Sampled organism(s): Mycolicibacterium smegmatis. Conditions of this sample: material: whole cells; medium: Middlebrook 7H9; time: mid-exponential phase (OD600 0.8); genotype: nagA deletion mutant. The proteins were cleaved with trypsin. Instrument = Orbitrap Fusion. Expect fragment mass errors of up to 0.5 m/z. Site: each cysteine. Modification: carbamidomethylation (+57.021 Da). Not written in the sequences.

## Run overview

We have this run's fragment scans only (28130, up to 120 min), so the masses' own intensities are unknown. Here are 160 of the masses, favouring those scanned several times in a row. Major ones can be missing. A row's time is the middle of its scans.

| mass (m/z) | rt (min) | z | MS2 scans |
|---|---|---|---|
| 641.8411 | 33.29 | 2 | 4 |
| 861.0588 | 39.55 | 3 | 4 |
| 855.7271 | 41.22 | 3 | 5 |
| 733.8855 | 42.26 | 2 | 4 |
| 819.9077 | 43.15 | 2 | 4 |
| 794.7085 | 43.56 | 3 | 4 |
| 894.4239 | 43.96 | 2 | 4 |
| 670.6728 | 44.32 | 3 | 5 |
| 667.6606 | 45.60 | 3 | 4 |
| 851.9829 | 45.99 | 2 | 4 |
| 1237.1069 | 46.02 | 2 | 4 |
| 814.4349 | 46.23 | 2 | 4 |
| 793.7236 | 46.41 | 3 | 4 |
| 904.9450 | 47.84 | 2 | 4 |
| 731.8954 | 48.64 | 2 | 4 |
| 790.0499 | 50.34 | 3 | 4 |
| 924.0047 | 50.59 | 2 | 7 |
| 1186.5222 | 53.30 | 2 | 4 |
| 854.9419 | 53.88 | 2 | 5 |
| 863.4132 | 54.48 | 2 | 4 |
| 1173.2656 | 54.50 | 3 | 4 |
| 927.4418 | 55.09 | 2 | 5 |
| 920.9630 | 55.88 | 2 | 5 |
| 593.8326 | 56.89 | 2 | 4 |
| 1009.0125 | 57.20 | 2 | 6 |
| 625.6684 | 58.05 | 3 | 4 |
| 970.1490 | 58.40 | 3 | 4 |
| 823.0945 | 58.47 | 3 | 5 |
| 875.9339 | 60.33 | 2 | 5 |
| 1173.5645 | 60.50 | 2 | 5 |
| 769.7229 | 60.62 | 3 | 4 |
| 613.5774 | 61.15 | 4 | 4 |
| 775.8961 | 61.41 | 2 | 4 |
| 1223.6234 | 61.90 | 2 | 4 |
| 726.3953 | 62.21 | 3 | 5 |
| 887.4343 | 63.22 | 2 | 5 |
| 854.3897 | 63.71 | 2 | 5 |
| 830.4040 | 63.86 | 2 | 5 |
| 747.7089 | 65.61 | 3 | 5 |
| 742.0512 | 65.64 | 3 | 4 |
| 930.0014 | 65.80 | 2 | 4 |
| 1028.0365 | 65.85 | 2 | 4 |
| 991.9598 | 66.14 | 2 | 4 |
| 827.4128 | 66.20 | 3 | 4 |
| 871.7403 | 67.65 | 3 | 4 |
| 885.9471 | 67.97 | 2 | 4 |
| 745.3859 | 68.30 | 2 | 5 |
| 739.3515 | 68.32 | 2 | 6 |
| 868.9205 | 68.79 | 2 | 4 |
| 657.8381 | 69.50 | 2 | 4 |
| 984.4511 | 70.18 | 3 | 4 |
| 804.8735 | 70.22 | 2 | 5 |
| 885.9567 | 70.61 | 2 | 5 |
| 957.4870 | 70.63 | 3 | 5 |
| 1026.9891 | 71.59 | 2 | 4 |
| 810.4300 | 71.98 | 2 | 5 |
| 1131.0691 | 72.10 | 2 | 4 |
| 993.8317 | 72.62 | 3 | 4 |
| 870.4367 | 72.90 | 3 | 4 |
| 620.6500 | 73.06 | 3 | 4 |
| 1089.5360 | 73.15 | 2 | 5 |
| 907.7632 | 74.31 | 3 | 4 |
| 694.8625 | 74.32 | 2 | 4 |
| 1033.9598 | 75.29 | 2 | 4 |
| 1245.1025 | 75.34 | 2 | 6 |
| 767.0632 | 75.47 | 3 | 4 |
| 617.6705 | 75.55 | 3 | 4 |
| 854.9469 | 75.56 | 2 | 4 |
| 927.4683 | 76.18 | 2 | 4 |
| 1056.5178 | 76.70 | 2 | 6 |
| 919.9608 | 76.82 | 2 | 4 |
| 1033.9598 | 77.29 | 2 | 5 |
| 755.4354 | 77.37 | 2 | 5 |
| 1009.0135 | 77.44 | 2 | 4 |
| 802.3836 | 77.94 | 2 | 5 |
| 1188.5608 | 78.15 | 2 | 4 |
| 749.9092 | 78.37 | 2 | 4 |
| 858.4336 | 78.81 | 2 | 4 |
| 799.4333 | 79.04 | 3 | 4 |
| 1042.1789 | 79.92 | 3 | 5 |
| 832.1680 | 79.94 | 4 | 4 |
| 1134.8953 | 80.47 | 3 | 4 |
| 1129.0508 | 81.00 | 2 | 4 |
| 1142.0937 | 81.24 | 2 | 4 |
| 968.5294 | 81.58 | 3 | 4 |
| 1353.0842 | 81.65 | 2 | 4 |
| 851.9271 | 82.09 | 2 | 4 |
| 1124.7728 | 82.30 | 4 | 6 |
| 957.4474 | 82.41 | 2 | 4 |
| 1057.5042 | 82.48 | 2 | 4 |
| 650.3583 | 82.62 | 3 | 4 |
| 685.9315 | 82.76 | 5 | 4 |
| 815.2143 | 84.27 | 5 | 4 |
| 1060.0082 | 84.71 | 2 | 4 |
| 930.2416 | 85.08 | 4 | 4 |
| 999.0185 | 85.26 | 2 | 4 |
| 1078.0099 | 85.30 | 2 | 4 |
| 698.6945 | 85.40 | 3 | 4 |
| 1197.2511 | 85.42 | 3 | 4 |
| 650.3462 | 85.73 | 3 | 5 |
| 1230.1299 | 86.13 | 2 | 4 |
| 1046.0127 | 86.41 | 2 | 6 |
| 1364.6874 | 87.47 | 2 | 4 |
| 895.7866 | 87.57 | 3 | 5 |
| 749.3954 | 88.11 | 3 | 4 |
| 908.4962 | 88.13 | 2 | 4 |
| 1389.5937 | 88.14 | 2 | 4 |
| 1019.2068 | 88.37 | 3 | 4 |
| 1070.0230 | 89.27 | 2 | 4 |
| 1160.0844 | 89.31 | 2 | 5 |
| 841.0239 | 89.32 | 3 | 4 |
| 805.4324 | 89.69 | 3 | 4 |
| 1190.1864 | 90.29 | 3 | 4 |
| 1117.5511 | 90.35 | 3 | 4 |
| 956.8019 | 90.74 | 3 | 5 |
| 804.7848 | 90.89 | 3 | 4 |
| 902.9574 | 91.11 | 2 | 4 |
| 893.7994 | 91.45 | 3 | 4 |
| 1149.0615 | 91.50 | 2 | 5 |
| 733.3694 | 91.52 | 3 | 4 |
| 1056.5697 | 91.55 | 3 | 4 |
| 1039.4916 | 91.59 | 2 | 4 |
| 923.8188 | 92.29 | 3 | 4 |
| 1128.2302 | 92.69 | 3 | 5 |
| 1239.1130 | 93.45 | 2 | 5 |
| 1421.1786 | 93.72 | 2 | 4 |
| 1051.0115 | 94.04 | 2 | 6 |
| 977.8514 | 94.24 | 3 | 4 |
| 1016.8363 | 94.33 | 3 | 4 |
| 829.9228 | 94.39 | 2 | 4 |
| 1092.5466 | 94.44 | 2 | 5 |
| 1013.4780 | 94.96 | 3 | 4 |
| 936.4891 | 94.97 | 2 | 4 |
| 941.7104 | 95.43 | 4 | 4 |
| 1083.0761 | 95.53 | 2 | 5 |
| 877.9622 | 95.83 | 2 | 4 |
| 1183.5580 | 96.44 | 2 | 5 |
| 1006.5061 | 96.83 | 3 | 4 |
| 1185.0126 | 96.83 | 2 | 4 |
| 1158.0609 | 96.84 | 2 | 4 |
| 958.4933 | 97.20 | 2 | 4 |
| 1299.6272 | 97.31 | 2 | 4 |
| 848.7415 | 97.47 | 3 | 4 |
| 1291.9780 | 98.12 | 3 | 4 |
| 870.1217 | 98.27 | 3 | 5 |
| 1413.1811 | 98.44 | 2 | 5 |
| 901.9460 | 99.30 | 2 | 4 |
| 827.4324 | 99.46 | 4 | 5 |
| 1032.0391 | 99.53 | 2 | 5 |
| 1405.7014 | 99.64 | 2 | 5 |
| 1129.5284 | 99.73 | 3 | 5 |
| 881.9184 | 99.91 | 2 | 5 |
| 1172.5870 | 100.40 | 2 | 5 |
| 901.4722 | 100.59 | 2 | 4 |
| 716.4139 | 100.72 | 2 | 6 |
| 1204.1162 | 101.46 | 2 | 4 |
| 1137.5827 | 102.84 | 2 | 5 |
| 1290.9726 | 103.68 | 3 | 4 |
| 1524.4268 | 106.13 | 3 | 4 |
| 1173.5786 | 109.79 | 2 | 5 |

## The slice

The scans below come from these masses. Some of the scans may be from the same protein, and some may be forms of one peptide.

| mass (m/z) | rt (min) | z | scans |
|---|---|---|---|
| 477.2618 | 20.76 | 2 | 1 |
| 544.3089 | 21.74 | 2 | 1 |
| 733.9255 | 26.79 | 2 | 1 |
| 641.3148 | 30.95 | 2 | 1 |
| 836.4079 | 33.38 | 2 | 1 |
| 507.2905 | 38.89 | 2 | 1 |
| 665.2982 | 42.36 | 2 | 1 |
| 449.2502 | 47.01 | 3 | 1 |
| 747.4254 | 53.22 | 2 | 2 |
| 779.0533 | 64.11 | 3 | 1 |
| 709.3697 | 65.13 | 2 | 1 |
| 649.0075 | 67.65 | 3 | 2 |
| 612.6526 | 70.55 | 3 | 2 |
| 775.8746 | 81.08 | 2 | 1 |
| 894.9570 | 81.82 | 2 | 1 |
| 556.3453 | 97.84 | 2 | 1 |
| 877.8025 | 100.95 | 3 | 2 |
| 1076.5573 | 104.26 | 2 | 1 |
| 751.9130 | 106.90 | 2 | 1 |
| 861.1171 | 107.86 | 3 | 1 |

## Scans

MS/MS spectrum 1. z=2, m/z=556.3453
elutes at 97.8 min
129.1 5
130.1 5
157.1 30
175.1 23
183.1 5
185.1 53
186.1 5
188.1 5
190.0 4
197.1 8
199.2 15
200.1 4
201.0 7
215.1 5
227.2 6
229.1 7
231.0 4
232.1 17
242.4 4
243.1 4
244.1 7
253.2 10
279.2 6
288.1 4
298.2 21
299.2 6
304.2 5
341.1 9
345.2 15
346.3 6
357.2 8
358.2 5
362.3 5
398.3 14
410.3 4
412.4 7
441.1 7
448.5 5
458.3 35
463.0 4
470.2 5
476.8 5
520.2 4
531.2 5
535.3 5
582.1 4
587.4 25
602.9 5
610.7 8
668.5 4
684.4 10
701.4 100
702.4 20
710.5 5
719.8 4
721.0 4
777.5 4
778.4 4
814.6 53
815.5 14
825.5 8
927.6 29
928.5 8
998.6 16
Peak annotations: 157.1 (a2+ or y1-H2O+), 175.1 (y1+), 185.1 (b2+), 215.1 (y2-NH3+), 232.1 (y2+), 298.2 (b3+), 345.2 (y3+), 458.3 (y4+), 587.4 (y5+), 684.4 (y6-NH3+), 701.4 (y6+), 702.4 (y6+ isotope), 814.6 (y7+), 815.5 (y7+ isotope), 927.6 (y8+), 928.5 (y8+ isotope), 998.6 (y9+)
Best match: LALLNEILGR
Match confidence: 0.99
Competing matches: none close
Protein: Acyl-CoA dehydrogenase (MSMEG_4826, A0R1P4)

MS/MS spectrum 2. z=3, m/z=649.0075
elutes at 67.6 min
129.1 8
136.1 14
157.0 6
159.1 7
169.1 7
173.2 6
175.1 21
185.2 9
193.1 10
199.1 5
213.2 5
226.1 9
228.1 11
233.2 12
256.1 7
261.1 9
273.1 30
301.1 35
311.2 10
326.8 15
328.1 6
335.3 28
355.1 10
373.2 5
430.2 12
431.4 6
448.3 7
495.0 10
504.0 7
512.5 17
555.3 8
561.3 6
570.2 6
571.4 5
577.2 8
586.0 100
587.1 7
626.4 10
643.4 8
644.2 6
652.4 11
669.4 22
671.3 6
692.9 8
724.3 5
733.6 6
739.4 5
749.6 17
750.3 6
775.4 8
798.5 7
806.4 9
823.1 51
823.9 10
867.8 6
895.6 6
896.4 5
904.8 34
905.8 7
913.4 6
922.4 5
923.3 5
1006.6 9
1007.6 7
Peak annotations: 136.1 (immonium Y), 175.1 (y1+), 273.1 (a2+), 301.1 (b2+), 335.3 (y6++), 430.2 (b3-H2O+), 448.3 (b3+), 512.5 (y9++), 555.3 (y5-NH3+), 561.3 (b4+), 586.0 (y10++), 652.4 (y6-NH3+), 669.4 (y6+), 692.9 (y12++), 749.6 (y13++), 775.4 (b6+), 798.5 (y7+), 823.1 (y14++), 904.8 (y15++), 922.4 (b7+), 1006.6 (y9-NH3+), 1007.6 (y9-NH3+ isotope)
Best match: HYFLVDFPQEPGALRR
Match confidence: 0.99
Competing matches: none close
Protein: L-threonine dehydratase (ilvA, I7FDH8)

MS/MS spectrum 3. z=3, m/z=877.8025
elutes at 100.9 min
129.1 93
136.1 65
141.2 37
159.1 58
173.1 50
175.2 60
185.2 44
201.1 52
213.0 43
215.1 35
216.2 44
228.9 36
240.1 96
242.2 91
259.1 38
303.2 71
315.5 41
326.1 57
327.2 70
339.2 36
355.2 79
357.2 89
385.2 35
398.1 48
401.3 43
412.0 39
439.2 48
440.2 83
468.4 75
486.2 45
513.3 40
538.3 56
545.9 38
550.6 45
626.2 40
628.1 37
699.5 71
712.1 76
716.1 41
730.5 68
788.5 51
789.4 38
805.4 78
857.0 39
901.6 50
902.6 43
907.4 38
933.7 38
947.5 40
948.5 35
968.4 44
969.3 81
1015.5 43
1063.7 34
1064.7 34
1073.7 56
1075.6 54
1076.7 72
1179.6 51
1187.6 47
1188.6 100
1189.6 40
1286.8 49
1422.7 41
Peak annotations: 159.1 (immonium W), 175.2 (y1+), 240.1 (b2-H2O+), 339.2 (b3-H2O+), 357.2 (b3+), 486.2 (b4+), 699.5 (y6+), 712.1 (y12++), 947.5 (y8+), 968.4 (y16++), 1015.5 (b17++), 1073.7 (y18++), 1075.6 (y9+), 1187.6 (y20++), 1188.6 (y10+), 1189.6 (y10+ isotope), 1422.7 (y12+)
Best match: EKVEPLDLVWPHLQFTPLNEAR
Match confidence: 0.99
Competing matches: none close
Protein: Acyl-CoA dehydrogenase (MSMEG_4826, A0R1P4)

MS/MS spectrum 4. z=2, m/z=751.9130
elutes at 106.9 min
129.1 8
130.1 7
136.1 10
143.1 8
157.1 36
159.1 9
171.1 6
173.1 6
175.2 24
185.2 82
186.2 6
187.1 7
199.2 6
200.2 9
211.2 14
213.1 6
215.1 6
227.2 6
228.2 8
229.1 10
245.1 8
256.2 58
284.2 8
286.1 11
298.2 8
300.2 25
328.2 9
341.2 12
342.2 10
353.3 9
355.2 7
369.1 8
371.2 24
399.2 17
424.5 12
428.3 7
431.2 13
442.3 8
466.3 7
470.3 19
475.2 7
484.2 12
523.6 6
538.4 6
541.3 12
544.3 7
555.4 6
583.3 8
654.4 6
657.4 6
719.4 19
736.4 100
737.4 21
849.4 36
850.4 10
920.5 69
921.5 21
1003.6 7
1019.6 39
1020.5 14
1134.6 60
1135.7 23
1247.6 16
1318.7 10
Peak annotations: 157.1 (a2+ or y1-H2O+), 159.1 (immonium W), 175.2 (y1+), 185.2 (b2+), 228.2 (a3+), 256.2 (b3+), 341.2 (a4+), 369.1 (b4+), 466.3 (b5-H2O+), 475.2 (y3-NH3+), 484.2 (b5+), 555.4 (a6+), 583.3 (b6+), 654.4 (b7+), 719.4 (y5-NH3+), 736.4 (y5+), 737.4 (y5+ isotope), 849.4 (y6+), 850.4 (y6+ isotope), 920.5 (y7+), 921.5 (y7+ isotope), 1019.6 (y8+), 1020.5 (y8+ isotope), 1134.6 (y9+), 1135.7 (y9+ isotope), 1247.6 (y10+), 1318.7 (y11+)
Best match: LAALDVAIPFWMR
Match confidence: 0.99
Competing matches: none close
Protein: Aldehyde oxidase and xanthine dehydrogenase molybdopterin binding protein (MSMEI_0667, I7FWT1)

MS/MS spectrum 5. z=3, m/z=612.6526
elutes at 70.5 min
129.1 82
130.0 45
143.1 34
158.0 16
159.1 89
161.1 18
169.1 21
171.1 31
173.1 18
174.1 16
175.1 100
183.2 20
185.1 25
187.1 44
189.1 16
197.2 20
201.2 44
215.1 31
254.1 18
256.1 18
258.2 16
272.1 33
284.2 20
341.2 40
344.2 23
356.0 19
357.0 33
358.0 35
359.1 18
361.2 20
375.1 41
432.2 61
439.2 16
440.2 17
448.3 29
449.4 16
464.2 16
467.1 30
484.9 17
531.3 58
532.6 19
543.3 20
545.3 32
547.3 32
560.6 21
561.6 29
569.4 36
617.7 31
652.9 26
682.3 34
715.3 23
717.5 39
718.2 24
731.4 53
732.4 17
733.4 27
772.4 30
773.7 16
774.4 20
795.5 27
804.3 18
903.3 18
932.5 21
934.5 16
Peak annotations: 158.0 (y1-NH3+), 161.1 (a2+), 175.1 (y1+), 185.1 (y3++), 189.1 (b2+), 272.1 (b3-H2O+), 440.2 (y4+), 467.1 (y8++), 532.6 (y9++), 560.6 (y10++), 569.4 (y5+), 617.7 (y11++), 652.9 (y12++), 682.3 (y6+), 717.5 (y13++), 795.5 (y7+), 932.5 (y8+)
Best match: STTIEALGMHLIEAGHR
Match confidence: 0.99
Competing matches: none close
Protein: LAO/AO transport system ATPase (MSMEI_3079, I7FLE2)

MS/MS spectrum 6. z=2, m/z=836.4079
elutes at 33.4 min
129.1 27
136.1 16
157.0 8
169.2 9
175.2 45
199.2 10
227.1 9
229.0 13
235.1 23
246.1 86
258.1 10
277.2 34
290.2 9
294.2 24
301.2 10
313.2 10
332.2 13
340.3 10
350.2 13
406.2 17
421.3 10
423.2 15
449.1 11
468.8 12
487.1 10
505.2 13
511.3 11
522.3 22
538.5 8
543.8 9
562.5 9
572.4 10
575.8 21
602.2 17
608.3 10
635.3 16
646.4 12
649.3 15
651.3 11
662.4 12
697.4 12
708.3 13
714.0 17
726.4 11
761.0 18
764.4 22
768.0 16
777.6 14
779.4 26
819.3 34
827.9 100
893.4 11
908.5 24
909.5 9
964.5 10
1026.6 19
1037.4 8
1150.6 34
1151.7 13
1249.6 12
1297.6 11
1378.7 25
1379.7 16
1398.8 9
Peak annotations: 157.0 (y1-H2O+), 175.2 (y1+), 246.1 (y2+), 277.2 (b2-NH3+), 294.2 (b2+), 406.2 (b3-NH3+), 423.2 (b3+), 522.3 (y4+ or b4+), 575.8 (y10++ or b10++), 635.3 (b5+), 651.3 (y5+), 708.3 (y6+), 714.0 (b12++), 764.4 (b6+), 768.0 (y13++), 779.4 (y7+), 893.4 (b7+), 908.5 (y8+), 909.5 (y8+ isotope), 964.5 (b8+), 1037.4 (y9+), 1150.6 (y10+), 1151.7 (y10+ isotope), 1249.6 (y11+), 1297.6 (b11+), 1378.7 (y12+), 1379.7 (y12+ isotope)
Best match: HREVLEEAGEFEAR
Match confidence: 0.99
Competing matches: none close
Protein: LAO/AO transport system ATPase (MSMEI_3079, I7FLE2)

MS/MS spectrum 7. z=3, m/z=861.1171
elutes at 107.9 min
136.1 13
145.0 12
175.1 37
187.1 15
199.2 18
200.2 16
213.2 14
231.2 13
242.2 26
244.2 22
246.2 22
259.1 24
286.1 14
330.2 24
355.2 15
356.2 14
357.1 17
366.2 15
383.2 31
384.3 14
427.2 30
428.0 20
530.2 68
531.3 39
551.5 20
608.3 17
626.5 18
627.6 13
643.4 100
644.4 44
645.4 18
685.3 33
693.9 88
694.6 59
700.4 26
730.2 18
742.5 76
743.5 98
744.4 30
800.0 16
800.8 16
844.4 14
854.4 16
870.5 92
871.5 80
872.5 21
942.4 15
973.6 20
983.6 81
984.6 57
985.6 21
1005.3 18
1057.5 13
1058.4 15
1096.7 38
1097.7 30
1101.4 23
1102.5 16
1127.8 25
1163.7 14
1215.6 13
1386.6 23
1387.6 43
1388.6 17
Peak annotations: 145.0 (b2+), 175.1 (y1+), 242.2 (b3-NH3+), 246.2 (y2+), 259.1 (b3+), 330.2 (b4+), 366.2 (y3-NH3+), 383.2 (y3+), 427.2 (b5-H2O+), 530.2 (y4+), 551.5 (b10++), 626.5 (y5-NH3+ or y16-H2O+++), 643.4 (y5+), 644.4 (y5+ isotope), 693.9 (b13++), 742.5 (y6+), 743.5 (b14++), 800.0 (b15++), 870.5 (y7+), 983.6 (y8+), 984.6 (y8+ isotope), 1096.7 (y9+), 1097.7 (y9+ isotope), 1101.4 (b10+), 1102.5 (b10+ isotope), 1386.6 (b13+)
Best match: SGNADELREELGDVLLQVLFHAR
Match confidence: 0.99
Competing matches: none close
Protein: Nucleoside triphosphate pyrophosphohydrolase (mazG, A0R3C4)

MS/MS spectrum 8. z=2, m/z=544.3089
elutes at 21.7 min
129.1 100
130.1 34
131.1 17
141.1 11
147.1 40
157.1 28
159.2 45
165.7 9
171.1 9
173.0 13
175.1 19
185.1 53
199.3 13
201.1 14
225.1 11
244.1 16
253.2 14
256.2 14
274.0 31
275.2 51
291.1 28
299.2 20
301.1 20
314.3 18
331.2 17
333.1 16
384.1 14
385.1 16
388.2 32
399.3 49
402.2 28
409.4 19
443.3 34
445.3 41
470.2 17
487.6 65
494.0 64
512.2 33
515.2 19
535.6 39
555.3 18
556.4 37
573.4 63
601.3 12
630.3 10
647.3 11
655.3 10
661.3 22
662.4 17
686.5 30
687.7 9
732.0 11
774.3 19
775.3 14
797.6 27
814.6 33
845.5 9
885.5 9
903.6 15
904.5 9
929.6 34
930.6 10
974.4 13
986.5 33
Peak annotations: 129.1 (y1-H2O+), 141.1 (b2-H2O+), 147.1 (y1+), 159.2 (b2+), 256.2 (b3-H2O+), 274.0 (b3+), 275.2 (y2+), 384.1 (b4-H2O+), 385.1 (b4-NH3+), 388.2 (y3+), 402.2 (b4+), 445.3 (y4+), 494.0 (y9++), 515.2 (b5+), 535.6 (prec-H2O++), 573.4 (y5+), 686.5 (y6+), 687.7 (y6+ isotope), 814.6 (y7+), 929.6 (y8+), 930.6 (y8+ isotope), 986.5 (y9+)
Best match: TGDQLQGIKK
Match confidence: 0.99
Competing matches: none close
Protein: LAO/AO transport system ATPase (MSMEI_3079, I7FLE2)

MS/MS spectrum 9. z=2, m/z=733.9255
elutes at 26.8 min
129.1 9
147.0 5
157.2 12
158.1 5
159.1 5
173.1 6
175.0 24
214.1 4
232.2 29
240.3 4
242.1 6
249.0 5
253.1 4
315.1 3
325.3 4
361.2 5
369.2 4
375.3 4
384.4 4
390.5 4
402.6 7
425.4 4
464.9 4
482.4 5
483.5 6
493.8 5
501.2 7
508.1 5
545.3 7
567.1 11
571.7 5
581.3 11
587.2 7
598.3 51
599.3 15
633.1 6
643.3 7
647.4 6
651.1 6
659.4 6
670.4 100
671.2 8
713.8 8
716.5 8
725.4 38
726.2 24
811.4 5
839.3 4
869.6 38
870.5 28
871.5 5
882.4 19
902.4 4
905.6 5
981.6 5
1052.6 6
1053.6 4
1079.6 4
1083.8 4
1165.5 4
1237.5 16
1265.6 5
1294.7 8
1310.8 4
Peak annotations: 129.1 (a1+), 157.2 (y1-H2O+), 175.0 (y1+), 483.5 (b4+), 581.3 (b5-NH3+), 598.3 (b5+), 599.3 (b5+ isotope), 659.4 (y5+), 869.6 (y7+), 1083.8 (y9+), 1310.8 (y11+)
Best match: RQVVDPLKEQVR
Match confidence: 0.99
Competing matches: none close
Protein: Acyl-CoA dehydrogenase (MSMEG_4826, A0R1P4)

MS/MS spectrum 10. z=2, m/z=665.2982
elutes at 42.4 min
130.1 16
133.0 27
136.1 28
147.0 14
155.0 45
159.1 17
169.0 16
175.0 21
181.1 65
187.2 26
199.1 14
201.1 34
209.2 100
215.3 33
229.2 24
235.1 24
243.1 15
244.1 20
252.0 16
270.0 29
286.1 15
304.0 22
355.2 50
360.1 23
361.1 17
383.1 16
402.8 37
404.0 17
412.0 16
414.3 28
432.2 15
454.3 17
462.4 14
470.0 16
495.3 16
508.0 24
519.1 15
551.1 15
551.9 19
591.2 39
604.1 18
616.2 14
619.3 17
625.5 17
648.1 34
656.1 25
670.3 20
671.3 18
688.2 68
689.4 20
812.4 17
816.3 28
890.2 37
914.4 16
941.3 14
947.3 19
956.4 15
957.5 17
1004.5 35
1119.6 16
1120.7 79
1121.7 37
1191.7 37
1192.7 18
Peak annotations: 133.0 (y1+), 201.1 (a2+), 229.2 (b2+), 355.2 (a4+), 383.1 (b4+), 454.3 (y4+), 551.1 (y11++), 591.2 (y5+), 656.1 (prec-H2O++), 670.3 (y6-H2O+), 688.2 (y6+), 689.4 (y6+ isotope), 816.3 (y8+), 947.3 (y9+), 1004.5 (y10+)
Best match: IDPGMGAPHSSFN
Match confidence: 0.99
Competing matches: none close
Protein: Formamidase (MSMEI_4264, I7FH52)

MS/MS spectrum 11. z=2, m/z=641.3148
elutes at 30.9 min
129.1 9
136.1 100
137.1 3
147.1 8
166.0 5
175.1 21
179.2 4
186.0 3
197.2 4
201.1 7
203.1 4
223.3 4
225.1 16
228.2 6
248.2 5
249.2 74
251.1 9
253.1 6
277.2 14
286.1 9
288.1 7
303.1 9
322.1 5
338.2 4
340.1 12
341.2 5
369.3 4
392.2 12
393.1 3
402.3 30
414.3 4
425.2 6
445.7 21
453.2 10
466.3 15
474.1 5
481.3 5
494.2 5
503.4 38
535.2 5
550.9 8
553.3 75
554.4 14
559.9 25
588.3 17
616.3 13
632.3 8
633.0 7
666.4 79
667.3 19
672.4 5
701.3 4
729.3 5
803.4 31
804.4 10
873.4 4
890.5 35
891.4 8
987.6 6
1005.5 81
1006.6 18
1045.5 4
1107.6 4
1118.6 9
Peak annotations: 175.1 (y1+), 249.2 (a2+), 277.2 (b2+), 286.1 (y2-NH3+), 303.1 (y2+), 392.2 (b3+), 393.1 (b3+ isotope), 402.3 (y6++), 445.7 (y7++), 466.3 (y3+), 503.4 (y8++), 535.2 (y4-H2O+), 553.3 (y4+), 554.4 (y4+ isotope), 559.9 (y9++), 588.3 (a5+), 616.3 (b5+), 632.3 (prec-H2O++), 666.4 (y5+), 667.3 (y5+ isotope), 729.3 (b6+), 803.4 (y6+), 804.4 (y6+ isotope), 873.4 (y7-NH3+), 890.5 (y7+), 891.4 (y7+ isotope), 987.6 (y8-H2O+), 1005.5 (y8+), 1006.6 (y8+ isotope), 1107.6 (b9+), 1118.6 (y9+)
Best match: YLDSHLSYQR
Match confidence: 0.99
Competing matches: none close
Protein: Formamidase (MSMEI_4264, I7FH52)

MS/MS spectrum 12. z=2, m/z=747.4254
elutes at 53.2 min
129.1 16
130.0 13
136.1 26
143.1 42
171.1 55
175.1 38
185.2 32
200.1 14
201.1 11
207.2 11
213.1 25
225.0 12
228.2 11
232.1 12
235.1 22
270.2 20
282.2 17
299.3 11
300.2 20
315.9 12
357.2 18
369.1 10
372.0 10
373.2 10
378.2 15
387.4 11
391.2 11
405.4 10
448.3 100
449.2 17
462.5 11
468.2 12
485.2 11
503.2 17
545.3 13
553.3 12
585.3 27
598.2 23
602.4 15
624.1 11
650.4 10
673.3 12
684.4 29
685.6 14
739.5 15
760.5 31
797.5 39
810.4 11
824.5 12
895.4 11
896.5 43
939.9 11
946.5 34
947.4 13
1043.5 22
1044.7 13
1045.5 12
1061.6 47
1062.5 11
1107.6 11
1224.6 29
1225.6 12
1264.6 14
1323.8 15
Peak annotations: 175.1 (y1+), 185.2 (a2+), 213.1 (b2+), 282.2 (b3-H2O+), 300.2 (b3+), 448.3 (y8++), 468.2 (y4-NH3+), 485.2 (y4+), 598.2 (y5+ or y11++), 824.5 (y7+), 895.4 (y8+), 896.5 (b9+), 1264.6 (y12-NH3+)
Best match: VISLADAPEIPGRR
Match confidence: 0.99
Competing matches: none close
Protein: Cupin 2 conserved barrel domain protein (MSMEI_3314, I7G1T2)

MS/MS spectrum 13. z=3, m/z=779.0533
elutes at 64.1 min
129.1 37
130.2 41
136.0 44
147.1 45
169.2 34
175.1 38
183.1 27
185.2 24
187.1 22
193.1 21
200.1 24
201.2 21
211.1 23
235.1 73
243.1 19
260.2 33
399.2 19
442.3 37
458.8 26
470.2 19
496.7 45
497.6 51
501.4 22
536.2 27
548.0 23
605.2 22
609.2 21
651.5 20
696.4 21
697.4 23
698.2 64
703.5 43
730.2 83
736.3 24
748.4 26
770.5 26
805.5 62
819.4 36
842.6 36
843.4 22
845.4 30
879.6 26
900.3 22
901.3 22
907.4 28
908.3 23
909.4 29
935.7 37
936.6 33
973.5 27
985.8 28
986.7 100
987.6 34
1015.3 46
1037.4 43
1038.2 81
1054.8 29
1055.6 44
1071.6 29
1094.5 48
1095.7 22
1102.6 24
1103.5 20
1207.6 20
Peak annotations: 129.1 (y1-H2O+), 136.0 (immonium Y), 147.1 (y1+), 169.2 (b2+), 442.3 (y4+), 458.8 (b9++), 548.0 (y10++), 748.4 (b7+), 805.5 (y7+), 819.4 (b8+), 1094.5 (y10+), 1095.7 (y10+ isotope), 1207.6 (y11+)
Best match: PAYDGEDAPVLLSSDPEHPVVK
Match confidence: 0.90
Competing matches: none close
Protein: Nucleoside triphosphate pyrophosphohydrolase (mazG, A0R3C4)

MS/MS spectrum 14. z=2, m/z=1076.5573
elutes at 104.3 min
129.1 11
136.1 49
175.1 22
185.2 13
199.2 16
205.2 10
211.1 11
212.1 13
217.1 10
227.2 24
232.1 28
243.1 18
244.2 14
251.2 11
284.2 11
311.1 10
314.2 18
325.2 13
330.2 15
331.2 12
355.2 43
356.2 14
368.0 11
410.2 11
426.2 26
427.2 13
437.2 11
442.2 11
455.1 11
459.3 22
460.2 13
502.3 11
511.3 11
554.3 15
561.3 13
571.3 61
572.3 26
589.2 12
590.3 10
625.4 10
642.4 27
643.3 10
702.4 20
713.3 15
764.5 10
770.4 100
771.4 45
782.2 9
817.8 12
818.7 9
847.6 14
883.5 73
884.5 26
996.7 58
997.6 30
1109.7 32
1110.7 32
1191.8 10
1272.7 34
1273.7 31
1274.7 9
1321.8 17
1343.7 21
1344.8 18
Peak annotations: 136.1 (immonium Y), 175.1 (y1+), 205.2 (b2+), 232.1 (y2+), 368.0 (b3+), 437.2 (b4-H2O+), 455.1 (b4+), 554.3 (y5-NH3+), 571.3 (y5+), 572.3 (y5+ isotope), 625.4 (y6-NH3+), 642.4 (y6+), 643.3 (y6+ isotope), 713.3 (y7+), 770.4 (y8+), 771.4 (y8+ isotope), 883.5 (y9+), 884.5 (y9+ isotope), 996.7 (y10+), 997.6 (y10+ isotope), 1109.7 (y11+), 1272.7 (y12+), 1273.7 (y12+ isotope), 1343.7 (y13+), 1344.8 (y13+ isotope)
Best match: FGYSPEQAYLLLGAAPIEGR
Match confidence: 0.99
Competing matches: none close
Protein: Formamidase (MSMEI_4264, I7FH52)

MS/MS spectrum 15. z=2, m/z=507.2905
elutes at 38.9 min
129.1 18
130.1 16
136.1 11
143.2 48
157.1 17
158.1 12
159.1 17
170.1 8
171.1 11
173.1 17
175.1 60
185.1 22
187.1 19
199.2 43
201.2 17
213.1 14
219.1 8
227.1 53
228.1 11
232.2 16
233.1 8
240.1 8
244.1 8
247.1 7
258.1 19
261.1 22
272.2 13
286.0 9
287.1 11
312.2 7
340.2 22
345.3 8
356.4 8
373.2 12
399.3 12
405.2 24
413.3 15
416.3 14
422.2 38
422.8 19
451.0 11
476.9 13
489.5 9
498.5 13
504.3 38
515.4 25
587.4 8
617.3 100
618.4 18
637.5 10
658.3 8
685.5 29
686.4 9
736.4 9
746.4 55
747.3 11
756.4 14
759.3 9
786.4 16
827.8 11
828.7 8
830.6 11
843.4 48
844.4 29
Peak annotations: 159.1 (a2+), 170.1 (b2-NH3+), 175.1 (y1+), 187.1 (b2+), 240.1 (b3-H2O+), 258.1 (b3+), 312.2 (b4-NH3+), 416.3 (y4+), 498.5 (prec-H2O++), 515.4 (y5+), 685.5 (y7+), 686.4 (y7+ isotope), 756.4 (y8+)
Best match: ADAAGLVVAAR
Match confidence: 0.99
Competing matches: none close
Protein: Cyanate hydratase (cynS, A0R365)

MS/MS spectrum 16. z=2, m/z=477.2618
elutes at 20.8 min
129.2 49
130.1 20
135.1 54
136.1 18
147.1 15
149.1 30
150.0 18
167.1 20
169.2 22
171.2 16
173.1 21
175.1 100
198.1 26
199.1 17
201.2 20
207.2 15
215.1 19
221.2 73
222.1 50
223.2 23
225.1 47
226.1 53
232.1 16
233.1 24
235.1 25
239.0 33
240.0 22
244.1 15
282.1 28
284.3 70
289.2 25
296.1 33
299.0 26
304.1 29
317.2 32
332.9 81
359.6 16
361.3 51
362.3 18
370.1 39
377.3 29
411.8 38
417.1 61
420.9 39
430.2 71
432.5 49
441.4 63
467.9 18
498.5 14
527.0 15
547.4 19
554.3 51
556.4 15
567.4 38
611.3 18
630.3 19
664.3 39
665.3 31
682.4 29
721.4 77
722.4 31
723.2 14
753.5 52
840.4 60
Peak annotations: 173.1 (a2+), 175.1 (y1+), 201.2 (b2+), 244.1 (a3+), 304.1 (y2+), 377.3 (y6++), 417.1 (y3+), 420.9 (y7++), 554.3 (y4+), 682.4 (y5+), 753.5 (y6+), 840.4 (y7+)
Best match: LSAQHIER
Match confidence: 0.99
Competing matches: none close
Protein: Ferredoxin-dependent glutamate synthase (MSMEG_5594, A0R3U1)

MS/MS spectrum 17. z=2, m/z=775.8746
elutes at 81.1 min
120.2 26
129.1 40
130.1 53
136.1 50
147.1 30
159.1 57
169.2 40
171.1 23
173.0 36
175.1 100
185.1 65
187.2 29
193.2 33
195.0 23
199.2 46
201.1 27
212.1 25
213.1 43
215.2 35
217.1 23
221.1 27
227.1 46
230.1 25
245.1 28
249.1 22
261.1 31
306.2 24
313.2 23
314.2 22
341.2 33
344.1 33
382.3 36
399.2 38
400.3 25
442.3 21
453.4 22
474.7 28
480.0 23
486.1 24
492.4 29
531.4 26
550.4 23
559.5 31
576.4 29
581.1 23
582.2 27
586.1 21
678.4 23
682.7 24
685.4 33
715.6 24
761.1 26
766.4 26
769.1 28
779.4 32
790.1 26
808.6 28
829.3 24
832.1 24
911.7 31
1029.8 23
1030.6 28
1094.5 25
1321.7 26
Peak annotations: 159.1 (immonium W), 175.1 (y1+), 212.1 (b2-H2O+), 213.1 (b2-NH3+), 230.1 (b2+), 341.2 (b3-NH3+), 492.4 (y4+), 586.1 (b5+), 678.4 (y5+), 779.4 (y6+), 1094.5 (y8+), 1321.7 (y10+)
Best match: TQQVEWTWSMVR
Match confidence: 0.99
Competing matches: none close
Protein: LAO/AO transport system ATPase (MSMEI_3079, I7FLE2)

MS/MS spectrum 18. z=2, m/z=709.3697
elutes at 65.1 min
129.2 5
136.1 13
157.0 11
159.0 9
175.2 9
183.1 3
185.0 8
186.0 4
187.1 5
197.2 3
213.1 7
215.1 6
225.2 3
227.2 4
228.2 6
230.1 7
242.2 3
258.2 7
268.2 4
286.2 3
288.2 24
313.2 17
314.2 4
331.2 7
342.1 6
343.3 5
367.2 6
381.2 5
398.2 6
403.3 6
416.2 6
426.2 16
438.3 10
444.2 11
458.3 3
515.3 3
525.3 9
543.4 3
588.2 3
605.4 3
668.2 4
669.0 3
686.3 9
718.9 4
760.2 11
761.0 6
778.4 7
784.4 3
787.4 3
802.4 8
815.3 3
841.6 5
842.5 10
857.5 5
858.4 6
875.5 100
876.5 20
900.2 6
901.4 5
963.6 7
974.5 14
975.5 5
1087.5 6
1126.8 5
Peak annotations: 136.1 (immonium Y), 157.0 (y1-H2O+), 159.0 (b2+), 175.2 (y1+), 230.1 (b3+), 288.2 (y2+), 313.2 (b4-H2O+), 331.2 (b4+), 403.3 (y3+), 416.2 (a5+), 426.2 (b5-H2O+), 438.3 (y7++), 444.2 (b5+), 515.3 (a6+), 525.3 (b6-H2O+), 543.4 (b6+), 778.4 (y6+), 857.5 (y7-H2O+), 858.4 (y7-NH3+), 875.5 (y7+), 876.5 (y7+ isotope), 974.5 (y8+), 975.5 (y8+ isotope), 1087.5 (y9+)
Best match: TGATLVPPYDDLR
Match confidence: 0.99
Competing matches: none close
Protein: L-threonine dehydratase (ilvA, I7FDH8)

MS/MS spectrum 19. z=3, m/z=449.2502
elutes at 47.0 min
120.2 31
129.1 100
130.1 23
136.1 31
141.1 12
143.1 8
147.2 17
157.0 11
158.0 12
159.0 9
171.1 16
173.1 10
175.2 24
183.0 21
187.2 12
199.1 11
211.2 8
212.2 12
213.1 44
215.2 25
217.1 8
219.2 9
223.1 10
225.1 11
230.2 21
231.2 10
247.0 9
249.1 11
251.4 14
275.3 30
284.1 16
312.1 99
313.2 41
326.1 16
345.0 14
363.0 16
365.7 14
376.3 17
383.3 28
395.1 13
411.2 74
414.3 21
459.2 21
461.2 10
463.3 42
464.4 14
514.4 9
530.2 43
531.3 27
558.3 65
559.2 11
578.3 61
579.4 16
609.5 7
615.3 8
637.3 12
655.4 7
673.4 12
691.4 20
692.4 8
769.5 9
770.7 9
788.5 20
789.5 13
Peak annotations: 120.2 (immonium F), 129.1 (y1-H2O+), 147.2 (y1+), 213.1 (b2+), 275.3 (y2+), 312.1 (b3+), 376.3 (y3+), 383.3 (a4+), 411.2 (b4+), 463.3 (y4+), 464.4 (y4+ isotope), 558.3 (b5+), 559.2 (b5+ isotope), 578.3 (y5+), 579.4 (y5+ isotope), 637.3 (b6-H2O+), 655.4 (b6+), 691.4 (y6+), 692.4 (y6+ isotope), 788.5 (y7+)
Best match: PDVVFPLDSTKK
Match confidence: 0.99
Competing matches: none close
Protein: Formamidase (MSMEI_4264, I7FH52)

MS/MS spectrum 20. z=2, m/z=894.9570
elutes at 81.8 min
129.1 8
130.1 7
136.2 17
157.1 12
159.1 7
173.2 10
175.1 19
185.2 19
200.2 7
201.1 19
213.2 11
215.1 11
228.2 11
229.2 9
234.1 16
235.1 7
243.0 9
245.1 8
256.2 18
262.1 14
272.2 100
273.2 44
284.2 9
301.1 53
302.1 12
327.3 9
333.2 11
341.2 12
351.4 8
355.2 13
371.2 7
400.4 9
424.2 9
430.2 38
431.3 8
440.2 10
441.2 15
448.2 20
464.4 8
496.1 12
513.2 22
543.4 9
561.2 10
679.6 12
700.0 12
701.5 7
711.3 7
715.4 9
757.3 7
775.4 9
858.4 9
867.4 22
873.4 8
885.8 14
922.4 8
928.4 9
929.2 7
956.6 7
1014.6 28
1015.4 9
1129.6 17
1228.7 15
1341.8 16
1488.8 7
Compared with scan 2, the neutral mass is about 156.10 Da lighter. Shared peaks include scan 2's b2+, b3+, b4+, b6+, b7+ and y1+. Moved by the same mass: scan 2's y6+ to 513.2 (y5+ here).
Peak annotations: 136.2 (immonium Y), 157.1 (y1-H2O+), 175.1 (y1+), 284.2 (b2-NH3+), 301.1 (b2+), 341.2 (y3-H2O+), 430.2 (b3-H2O+), 431.3 (b3-H2O+ isotope), 448.2 (b3+), 513.2 (y5+), 543.4 (b4-H2O+), 561.2 (b4+), 757.3 (b6-H2O+), 775.4 (b6+), 867.4 (y8+), 885.8 (prec-H2O++), 922.4 (b7+), 1014.6 (y9+), 1015.4 (y9+ isotope), 1129.6 (y10+), 1228.7 (y11+), 1341.8 (y12+), 1488.8 (y13+)
Best match: HYFLVDFPQEPGALR
Match confidence: 0.99
Competing matches: none close
Protein: L-threonine dehydratase (ilvA, I7FDH8)

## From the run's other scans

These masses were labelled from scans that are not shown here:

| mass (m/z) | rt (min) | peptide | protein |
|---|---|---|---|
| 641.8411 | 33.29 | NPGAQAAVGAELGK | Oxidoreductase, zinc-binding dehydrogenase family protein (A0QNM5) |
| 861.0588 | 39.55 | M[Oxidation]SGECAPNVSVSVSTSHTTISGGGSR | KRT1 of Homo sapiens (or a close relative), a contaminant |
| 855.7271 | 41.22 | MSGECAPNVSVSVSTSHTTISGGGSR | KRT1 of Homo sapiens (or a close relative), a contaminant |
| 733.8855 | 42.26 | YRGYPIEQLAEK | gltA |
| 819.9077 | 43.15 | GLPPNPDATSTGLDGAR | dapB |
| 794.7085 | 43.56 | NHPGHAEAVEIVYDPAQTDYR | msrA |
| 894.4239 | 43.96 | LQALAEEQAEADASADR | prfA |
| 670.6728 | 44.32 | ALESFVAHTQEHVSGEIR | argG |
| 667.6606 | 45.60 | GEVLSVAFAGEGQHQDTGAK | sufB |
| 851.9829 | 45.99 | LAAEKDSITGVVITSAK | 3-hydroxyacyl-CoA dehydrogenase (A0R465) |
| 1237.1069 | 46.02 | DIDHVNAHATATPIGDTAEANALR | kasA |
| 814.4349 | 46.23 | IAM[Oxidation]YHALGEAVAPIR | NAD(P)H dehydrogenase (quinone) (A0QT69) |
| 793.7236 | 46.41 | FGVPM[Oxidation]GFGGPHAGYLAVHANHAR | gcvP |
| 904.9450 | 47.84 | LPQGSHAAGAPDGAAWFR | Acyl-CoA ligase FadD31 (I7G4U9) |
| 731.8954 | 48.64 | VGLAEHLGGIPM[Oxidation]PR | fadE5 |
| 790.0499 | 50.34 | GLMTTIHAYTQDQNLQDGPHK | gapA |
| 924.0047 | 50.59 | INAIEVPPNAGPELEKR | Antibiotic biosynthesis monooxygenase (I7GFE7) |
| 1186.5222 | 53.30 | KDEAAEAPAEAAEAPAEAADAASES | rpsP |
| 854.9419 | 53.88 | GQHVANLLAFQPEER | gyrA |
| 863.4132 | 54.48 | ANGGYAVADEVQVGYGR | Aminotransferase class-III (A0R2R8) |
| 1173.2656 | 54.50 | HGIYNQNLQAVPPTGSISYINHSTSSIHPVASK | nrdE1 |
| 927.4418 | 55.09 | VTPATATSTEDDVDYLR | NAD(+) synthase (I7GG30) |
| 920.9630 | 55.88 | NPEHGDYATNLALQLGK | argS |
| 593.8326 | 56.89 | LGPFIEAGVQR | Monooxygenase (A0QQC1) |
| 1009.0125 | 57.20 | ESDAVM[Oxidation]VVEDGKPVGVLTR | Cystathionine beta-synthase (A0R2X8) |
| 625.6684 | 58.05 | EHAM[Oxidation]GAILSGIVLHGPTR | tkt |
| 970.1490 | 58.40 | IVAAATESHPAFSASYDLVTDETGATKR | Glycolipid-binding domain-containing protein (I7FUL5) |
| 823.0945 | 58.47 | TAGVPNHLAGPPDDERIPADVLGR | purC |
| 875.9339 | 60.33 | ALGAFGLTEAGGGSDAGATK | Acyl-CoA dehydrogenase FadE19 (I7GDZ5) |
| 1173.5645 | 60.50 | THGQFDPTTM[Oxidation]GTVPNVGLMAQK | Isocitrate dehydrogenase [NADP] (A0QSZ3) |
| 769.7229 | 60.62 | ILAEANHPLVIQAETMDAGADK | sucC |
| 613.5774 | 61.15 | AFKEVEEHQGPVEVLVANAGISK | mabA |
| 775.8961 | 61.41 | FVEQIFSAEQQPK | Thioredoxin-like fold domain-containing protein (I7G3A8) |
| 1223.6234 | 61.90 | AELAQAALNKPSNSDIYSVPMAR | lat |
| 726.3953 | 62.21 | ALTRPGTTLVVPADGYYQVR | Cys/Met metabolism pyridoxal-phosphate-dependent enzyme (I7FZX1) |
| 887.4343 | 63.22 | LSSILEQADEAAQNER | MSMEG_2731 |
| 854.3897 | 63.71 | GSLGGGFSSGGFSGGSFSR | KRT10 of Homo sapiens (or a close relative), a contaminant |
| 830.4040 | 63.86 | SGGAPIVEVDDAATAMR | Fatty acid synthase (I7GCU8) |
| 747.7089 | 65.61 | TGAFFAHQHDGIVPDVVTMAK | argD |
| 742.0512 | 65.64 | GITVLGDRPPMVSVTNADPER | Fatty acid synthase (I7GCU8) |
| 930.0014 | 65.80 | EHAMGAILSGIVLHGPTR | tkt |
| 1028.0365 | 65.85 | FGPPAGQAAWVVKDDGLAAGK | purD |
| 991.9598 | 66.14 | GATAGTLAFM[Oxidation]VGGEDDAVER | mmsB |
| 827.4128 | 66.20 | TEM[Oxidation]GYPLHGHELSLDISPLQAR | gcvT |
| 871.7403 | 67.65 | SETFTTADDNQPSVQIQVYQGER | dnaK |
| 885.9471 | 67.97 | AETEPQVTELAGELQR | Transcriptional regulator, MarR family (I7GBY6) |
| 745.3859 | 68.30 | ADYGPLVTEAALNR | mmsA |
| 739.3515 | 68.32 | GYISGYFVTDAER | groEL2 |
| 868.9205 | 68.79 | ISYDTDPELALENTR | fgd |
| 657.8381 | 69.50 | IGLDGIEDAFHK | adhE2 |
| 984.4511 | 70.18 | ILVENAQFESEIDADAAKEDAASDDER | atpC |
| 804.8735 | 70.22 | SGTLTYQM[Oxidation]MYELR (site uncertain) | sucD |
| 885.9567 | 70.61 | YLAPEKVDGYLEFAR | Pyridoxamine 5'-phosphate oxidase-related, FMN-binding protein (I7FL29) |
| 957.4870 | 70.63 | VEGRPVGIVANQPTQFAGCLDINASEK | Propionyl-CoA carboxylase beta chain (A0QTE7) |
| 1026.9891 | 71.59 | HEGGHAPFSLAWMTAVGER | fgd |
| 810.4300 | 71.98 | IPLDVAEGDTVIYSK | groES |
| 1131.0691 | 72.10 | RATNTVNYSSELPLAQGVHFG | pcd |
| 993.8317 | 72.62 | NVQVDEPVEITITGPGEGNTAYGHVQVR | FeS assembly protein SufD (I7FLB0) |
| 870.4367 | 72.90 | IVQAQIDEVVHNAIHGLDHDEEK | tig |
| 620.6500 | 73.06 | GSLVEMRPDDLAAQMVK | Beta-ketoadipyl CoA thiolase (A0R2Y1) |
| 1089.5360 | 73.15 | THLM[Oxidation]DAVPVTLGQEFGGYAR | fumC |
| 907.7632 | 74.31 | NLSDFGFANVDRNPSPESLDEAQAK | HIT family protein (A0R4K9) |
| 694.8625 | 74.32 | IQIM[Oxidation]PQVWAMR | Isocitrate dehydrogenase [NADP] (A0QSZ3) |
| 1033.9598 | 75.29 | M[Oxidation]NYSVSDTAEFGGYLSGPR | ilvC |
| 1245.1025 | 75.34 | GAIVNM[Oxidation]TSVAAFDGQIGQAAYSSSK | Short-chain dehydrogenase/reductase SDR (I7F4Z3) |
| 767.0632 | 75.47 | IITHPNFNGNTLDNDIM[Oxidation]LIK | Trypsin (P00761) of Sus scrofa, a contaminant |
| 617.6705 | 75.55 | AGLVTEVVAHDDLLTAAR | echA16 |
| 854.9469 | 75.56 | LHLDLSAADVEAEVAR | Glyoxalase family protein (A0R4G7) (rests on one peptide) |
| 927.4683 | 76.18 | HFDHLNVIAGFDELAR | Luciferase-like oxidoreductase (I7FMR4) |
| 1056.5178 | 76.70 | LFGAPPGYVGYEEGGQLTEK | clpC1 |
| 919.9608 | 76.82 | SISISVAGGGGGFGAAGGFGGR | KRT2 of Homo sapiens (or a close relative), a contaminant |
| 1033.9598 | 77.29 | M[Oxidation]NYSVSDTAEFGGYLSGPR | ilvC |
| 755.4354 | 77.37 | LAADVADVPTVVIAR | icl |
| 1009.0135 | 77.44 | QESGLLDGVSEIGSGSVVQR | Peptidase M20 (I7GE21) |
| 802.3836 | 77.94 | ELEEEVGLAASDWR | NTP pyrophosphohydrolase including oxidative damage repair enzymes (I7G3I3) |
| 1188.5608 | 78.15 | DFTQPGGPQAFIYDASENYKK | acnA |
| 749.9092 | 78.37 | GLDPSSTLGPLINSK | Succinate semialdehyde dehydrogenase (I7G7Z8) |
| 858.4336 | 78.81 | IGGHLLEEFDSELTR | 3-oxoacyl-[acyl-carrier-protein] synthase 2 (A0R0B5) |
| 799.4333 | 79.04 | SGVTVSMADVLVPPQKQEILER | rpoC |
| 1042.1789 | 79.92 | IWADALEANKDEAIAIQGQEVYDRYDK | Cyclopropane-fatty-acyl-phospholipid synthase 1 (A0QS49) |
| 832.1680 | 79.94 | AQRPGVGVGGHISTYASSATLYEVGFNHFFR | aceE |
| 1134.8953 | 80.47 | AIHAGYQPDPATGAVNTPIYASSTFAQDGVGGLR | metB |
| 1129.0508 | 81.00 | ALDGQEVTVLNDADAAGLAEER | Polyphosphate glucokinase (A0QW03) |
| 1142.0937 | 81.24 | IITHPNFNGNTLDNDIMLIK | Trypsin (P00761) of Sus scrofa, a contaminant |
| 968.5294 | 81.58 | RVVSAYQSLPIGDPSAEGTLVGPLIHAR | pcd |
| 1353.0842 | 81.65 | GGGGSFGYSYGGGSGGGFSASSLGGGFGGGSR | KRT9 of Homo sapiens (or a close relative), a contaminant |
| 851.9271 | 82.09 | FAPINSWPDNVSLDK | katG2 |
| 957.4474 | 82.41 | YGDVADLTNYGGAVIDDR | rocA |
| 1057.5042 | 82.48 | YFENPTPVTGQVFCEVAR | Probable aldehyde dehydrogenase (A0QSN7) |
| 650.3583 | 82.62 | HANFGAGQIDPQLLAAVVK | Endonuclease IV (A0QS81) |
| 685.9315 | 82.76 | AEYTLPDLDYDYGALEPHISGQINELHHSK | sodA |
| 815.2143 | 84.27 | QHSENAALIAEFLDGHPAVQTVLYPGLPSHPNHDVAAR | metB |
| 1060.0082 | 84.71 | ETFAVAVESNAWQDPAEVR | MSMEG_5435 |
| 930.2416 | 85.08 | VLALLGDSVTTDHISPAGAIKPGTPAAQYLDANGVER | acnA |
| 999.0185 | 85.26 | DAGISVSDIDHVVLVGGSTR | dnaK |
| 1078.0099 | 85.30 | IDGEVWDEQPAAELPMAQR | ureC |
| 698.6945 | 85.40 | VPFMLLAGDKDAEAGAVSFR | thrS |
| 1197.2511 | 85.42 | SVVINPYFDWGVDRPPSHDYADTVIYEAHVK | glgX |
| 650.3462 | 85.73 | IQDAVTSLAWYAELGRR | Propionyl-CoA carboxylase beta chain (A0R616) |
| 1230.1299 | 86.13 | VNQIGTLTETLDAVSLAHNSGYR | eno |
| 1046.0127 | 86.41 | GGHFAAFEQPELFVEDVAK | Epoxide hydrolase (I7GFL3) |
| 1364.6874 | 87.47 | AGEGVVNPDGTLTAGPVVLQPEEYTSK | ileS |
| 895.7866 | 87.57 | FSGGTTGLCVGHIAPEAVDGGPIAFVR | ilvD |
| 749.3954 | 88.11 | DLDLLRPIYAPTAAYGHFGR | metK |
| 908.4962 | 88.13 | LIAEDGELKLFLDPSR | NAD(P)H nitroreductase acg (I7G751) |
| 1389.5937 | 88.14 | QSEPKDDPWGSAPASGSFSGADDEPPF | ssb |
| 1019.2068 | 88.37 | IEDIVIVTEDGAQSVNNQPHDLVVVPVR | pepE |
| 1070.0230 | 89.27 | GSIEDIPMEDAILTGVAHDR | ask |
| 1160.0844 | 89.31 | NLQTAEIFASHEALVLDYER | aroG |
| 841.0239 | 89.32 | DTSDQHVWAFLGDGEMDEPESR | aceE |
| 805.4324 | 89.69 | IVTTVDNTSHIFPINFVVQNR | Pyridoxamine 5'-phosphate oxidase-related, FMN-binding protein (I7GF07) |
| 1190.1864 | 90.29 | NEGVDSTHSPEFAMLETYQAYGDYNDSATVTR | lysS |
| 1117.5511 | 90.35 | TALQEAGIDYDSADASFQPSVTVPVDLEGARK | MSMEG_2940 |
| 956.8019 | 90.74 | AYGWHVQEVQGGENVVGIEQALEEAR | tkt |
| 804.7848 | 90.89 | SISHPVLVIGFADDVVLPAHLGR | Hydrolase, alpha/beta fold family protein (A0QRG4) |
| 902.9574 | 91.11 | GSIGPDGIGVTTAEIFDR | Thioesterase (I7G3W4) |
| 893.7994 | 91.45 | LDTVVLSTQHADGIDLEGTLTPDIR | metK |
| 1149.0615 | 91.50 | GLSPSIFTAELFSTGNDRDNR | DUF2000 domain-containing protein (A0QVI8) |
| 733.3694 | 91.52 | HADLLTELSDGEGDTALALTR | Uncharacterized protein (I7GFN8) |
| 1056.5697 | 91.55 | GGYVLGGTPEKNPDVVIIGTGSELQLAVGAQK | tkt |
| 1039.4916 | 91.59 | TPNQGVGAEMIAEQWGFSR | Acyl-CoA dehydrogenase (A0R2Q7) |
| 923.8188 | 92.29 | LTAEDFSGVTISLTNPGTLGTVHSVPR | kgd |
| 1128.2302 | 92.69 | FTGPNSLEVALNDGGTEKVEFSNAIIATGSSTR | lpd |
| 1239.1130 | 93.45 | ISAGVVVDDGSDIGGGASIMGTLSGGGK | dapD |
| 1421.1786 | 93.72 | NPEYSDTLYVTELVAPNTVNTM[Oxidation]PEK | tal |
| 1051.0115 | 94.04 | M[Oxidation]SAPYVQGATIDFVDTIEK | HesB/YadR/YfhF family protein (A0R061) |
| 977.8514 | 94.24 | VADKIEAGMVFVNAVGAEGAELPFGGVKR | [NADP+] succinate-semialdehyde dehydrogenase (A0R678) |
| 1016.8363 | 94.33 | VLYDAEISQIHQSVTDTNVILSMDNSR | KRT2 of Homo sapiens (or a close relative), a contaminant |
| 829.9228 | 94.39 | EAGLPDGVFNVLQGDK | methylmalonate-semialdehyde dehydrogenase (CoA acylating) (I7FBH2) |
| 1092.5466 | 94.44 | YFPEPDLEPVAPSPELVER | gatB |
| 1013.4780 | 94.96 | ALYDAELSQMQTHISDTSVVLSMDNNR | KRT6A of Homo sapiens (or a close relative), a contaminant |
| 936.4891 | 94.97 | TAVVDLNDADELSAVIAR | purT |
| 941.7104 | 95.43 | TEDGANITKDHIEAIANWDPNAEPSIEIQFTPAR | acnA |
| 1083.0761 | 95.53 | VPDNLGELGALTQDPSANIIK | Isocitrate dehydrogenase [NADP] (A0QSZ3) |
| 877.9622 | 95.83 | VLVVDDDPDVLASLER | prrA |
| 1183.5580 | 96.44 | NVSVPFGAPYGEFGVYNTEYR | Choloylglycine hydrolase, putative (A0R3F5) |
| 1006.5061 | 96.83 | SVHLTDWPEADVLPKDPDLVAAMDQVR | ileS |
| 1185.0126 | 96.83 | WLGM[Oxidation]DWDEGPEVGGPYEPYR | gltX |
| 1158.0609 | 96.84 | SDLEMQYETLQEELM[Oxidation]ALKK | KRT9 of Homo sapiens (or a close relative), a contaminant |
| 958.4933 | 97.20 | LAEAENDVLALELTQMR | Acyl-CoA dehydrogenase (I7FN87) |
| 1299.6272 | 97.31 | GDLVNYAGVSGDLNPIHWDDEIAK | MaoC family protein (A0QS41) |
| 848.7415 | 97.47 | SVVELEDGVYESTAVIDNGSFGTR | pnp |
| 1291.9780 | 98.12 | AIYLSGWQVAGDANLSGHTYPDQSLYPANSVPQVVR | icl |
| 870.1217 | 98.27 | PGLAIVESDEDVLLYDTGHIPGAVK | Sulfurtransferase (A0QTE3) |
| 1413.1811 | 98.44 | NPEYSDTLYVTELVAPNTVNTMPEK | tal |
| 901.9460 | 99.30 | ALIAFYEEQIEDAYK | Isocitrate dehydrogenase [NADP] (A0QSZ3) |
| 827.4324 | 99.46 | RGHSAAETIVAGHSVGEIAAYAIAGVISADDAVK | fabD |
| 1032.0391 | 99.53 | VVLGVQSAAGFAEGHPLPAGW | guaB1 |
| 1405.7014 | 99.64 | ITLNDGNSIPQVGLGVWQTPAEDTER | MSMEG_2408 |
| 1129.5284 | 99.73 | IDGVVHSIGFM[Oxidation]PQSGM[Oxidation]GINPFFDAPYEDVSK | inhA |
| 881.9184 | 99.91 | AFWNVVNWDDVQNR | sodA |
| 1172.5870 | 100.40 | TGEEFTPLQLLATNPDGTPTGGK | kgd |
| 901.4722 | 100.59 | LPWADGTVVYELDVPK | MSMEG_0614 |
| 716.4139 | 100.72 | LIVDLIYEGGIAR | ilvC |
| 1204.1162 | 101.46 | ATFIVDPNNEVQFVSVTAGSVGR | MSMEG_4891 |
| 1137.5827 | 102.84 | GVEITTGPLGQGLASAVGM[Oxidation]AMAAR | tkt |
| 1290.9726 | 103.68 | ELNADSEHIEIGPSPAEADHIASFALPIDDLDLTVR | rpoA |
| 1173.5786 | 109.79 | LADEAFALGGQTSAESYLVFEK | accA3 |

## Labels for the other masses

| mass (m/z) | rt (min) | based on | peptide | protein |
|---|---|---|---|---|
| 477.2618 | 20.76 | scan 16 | LSAQHIER | Ferredoxin-dependent glutamate synthase (A0R3U1) |
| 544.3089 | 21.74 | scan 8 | TGDQLQGIKK | LAO/AO transport system ATPase (I7FLE2) |
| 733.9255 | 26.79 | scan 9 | RQVVDPLKEQVR | Acyl-CoA dehydrogenase (A0R1P4) |
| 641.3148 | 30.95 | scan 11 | YLDSHLSYQR | Formamidase (I7FH52) |
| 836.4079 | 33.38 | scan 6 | HREVLEEAGEFEAR | LAO/AO transport system ATPase (I7FLE2) |
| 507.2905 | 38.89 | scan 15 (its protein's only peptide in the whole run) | ADAAGLVVAAR | cynS (rests on one peptide) |
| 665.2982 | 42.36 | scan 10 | IDPGMGAPHSSFN | Formamidase (I7FH52) |
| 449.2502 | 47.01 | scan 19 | PDVVFPLDSTKK | Formamidase (I7FH52) |
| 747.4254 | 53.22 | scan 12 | VISLADAPEIPGRR | Cupin 2 conserved barrel domain protein (I7G1T2) |
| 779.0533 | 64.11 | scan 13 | PAYDGEDAPVLLSSDPEHPVVK | mazG |
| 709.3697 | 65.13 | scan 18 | TGATLVPPYDDLR | ilvA |
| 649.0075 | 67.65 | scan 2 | HYFLVDFPQEPGALRR | ilvA |
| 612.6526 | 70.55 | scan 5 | STTIEALGMHLIEAGHR | LAO/AO transport system ATPase (I7FLE2) |
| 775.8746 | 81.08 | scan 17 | TQQVEWTWSMVR | LAO/AO transport system ATPase (I7FLE2) |
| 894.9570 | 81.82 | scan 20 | HYFLVDFPQEPGALR | ilvA |
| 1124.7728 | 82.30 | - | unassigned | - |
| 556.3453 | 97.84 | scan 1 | LALLNEILGR | Acyl-CoA dehydrogenase (A0R1P4) |
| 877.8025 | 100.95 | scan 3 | EKVEPLDLVWPHLQFTPLNEAR | Acyl-CoA dehydrogenase (A0R1P4) |
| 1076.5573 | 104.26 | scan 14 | FGYSPEQAYLLLGAAPIEGR | Formamidase (I7FH52) |
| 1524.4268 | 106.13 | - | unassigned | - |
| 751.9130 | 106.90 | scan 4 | LAALDVAIPFWMR | Aldehyde oxidase and xanthine dehydrogenase molybdopterin binding protein (I7FWT1) |
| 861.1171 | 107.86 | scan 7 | SGNADELREELGDVLLQVLFHAR | mazG |

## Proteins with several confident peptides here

- Scans 1, 3 and 9: 3 peptides of Acyl-CoA dehydrogenase (MSMEG_4826, A0R1P4). These scans cover residues 24-57 and 80-89 of its 433 residues.
- Scans 2, 18 and 20: 3 peptides of L-threonine dehydratase (ilvA, I7FDH8). These scans cover residues 157-169 and 347-362 of its 430 residues.
- Scans 5, 6, 8 and 17: 4 peptides of LAO/AO transport system ATPase (MSMEI_3079, I7FLE2). These scans cover residues 67-83, 178-187, 255-268 and 271-282 of its 325 residues.
- Scans 7 and 13: 2 peptides of Nucleoside triphosphate pyrophosphohydrolase (mazG, A0R3C4). These scans cover residues 45-66 and 129-151 of its 324 residues.
- Scans 10, 11, 14 and 19: 4 peptides of Formamidase (MSMEI_4264, I7FH52). These scans cover residues 2-13, 331-340, 352-371 and 406-418 of its 418 residues.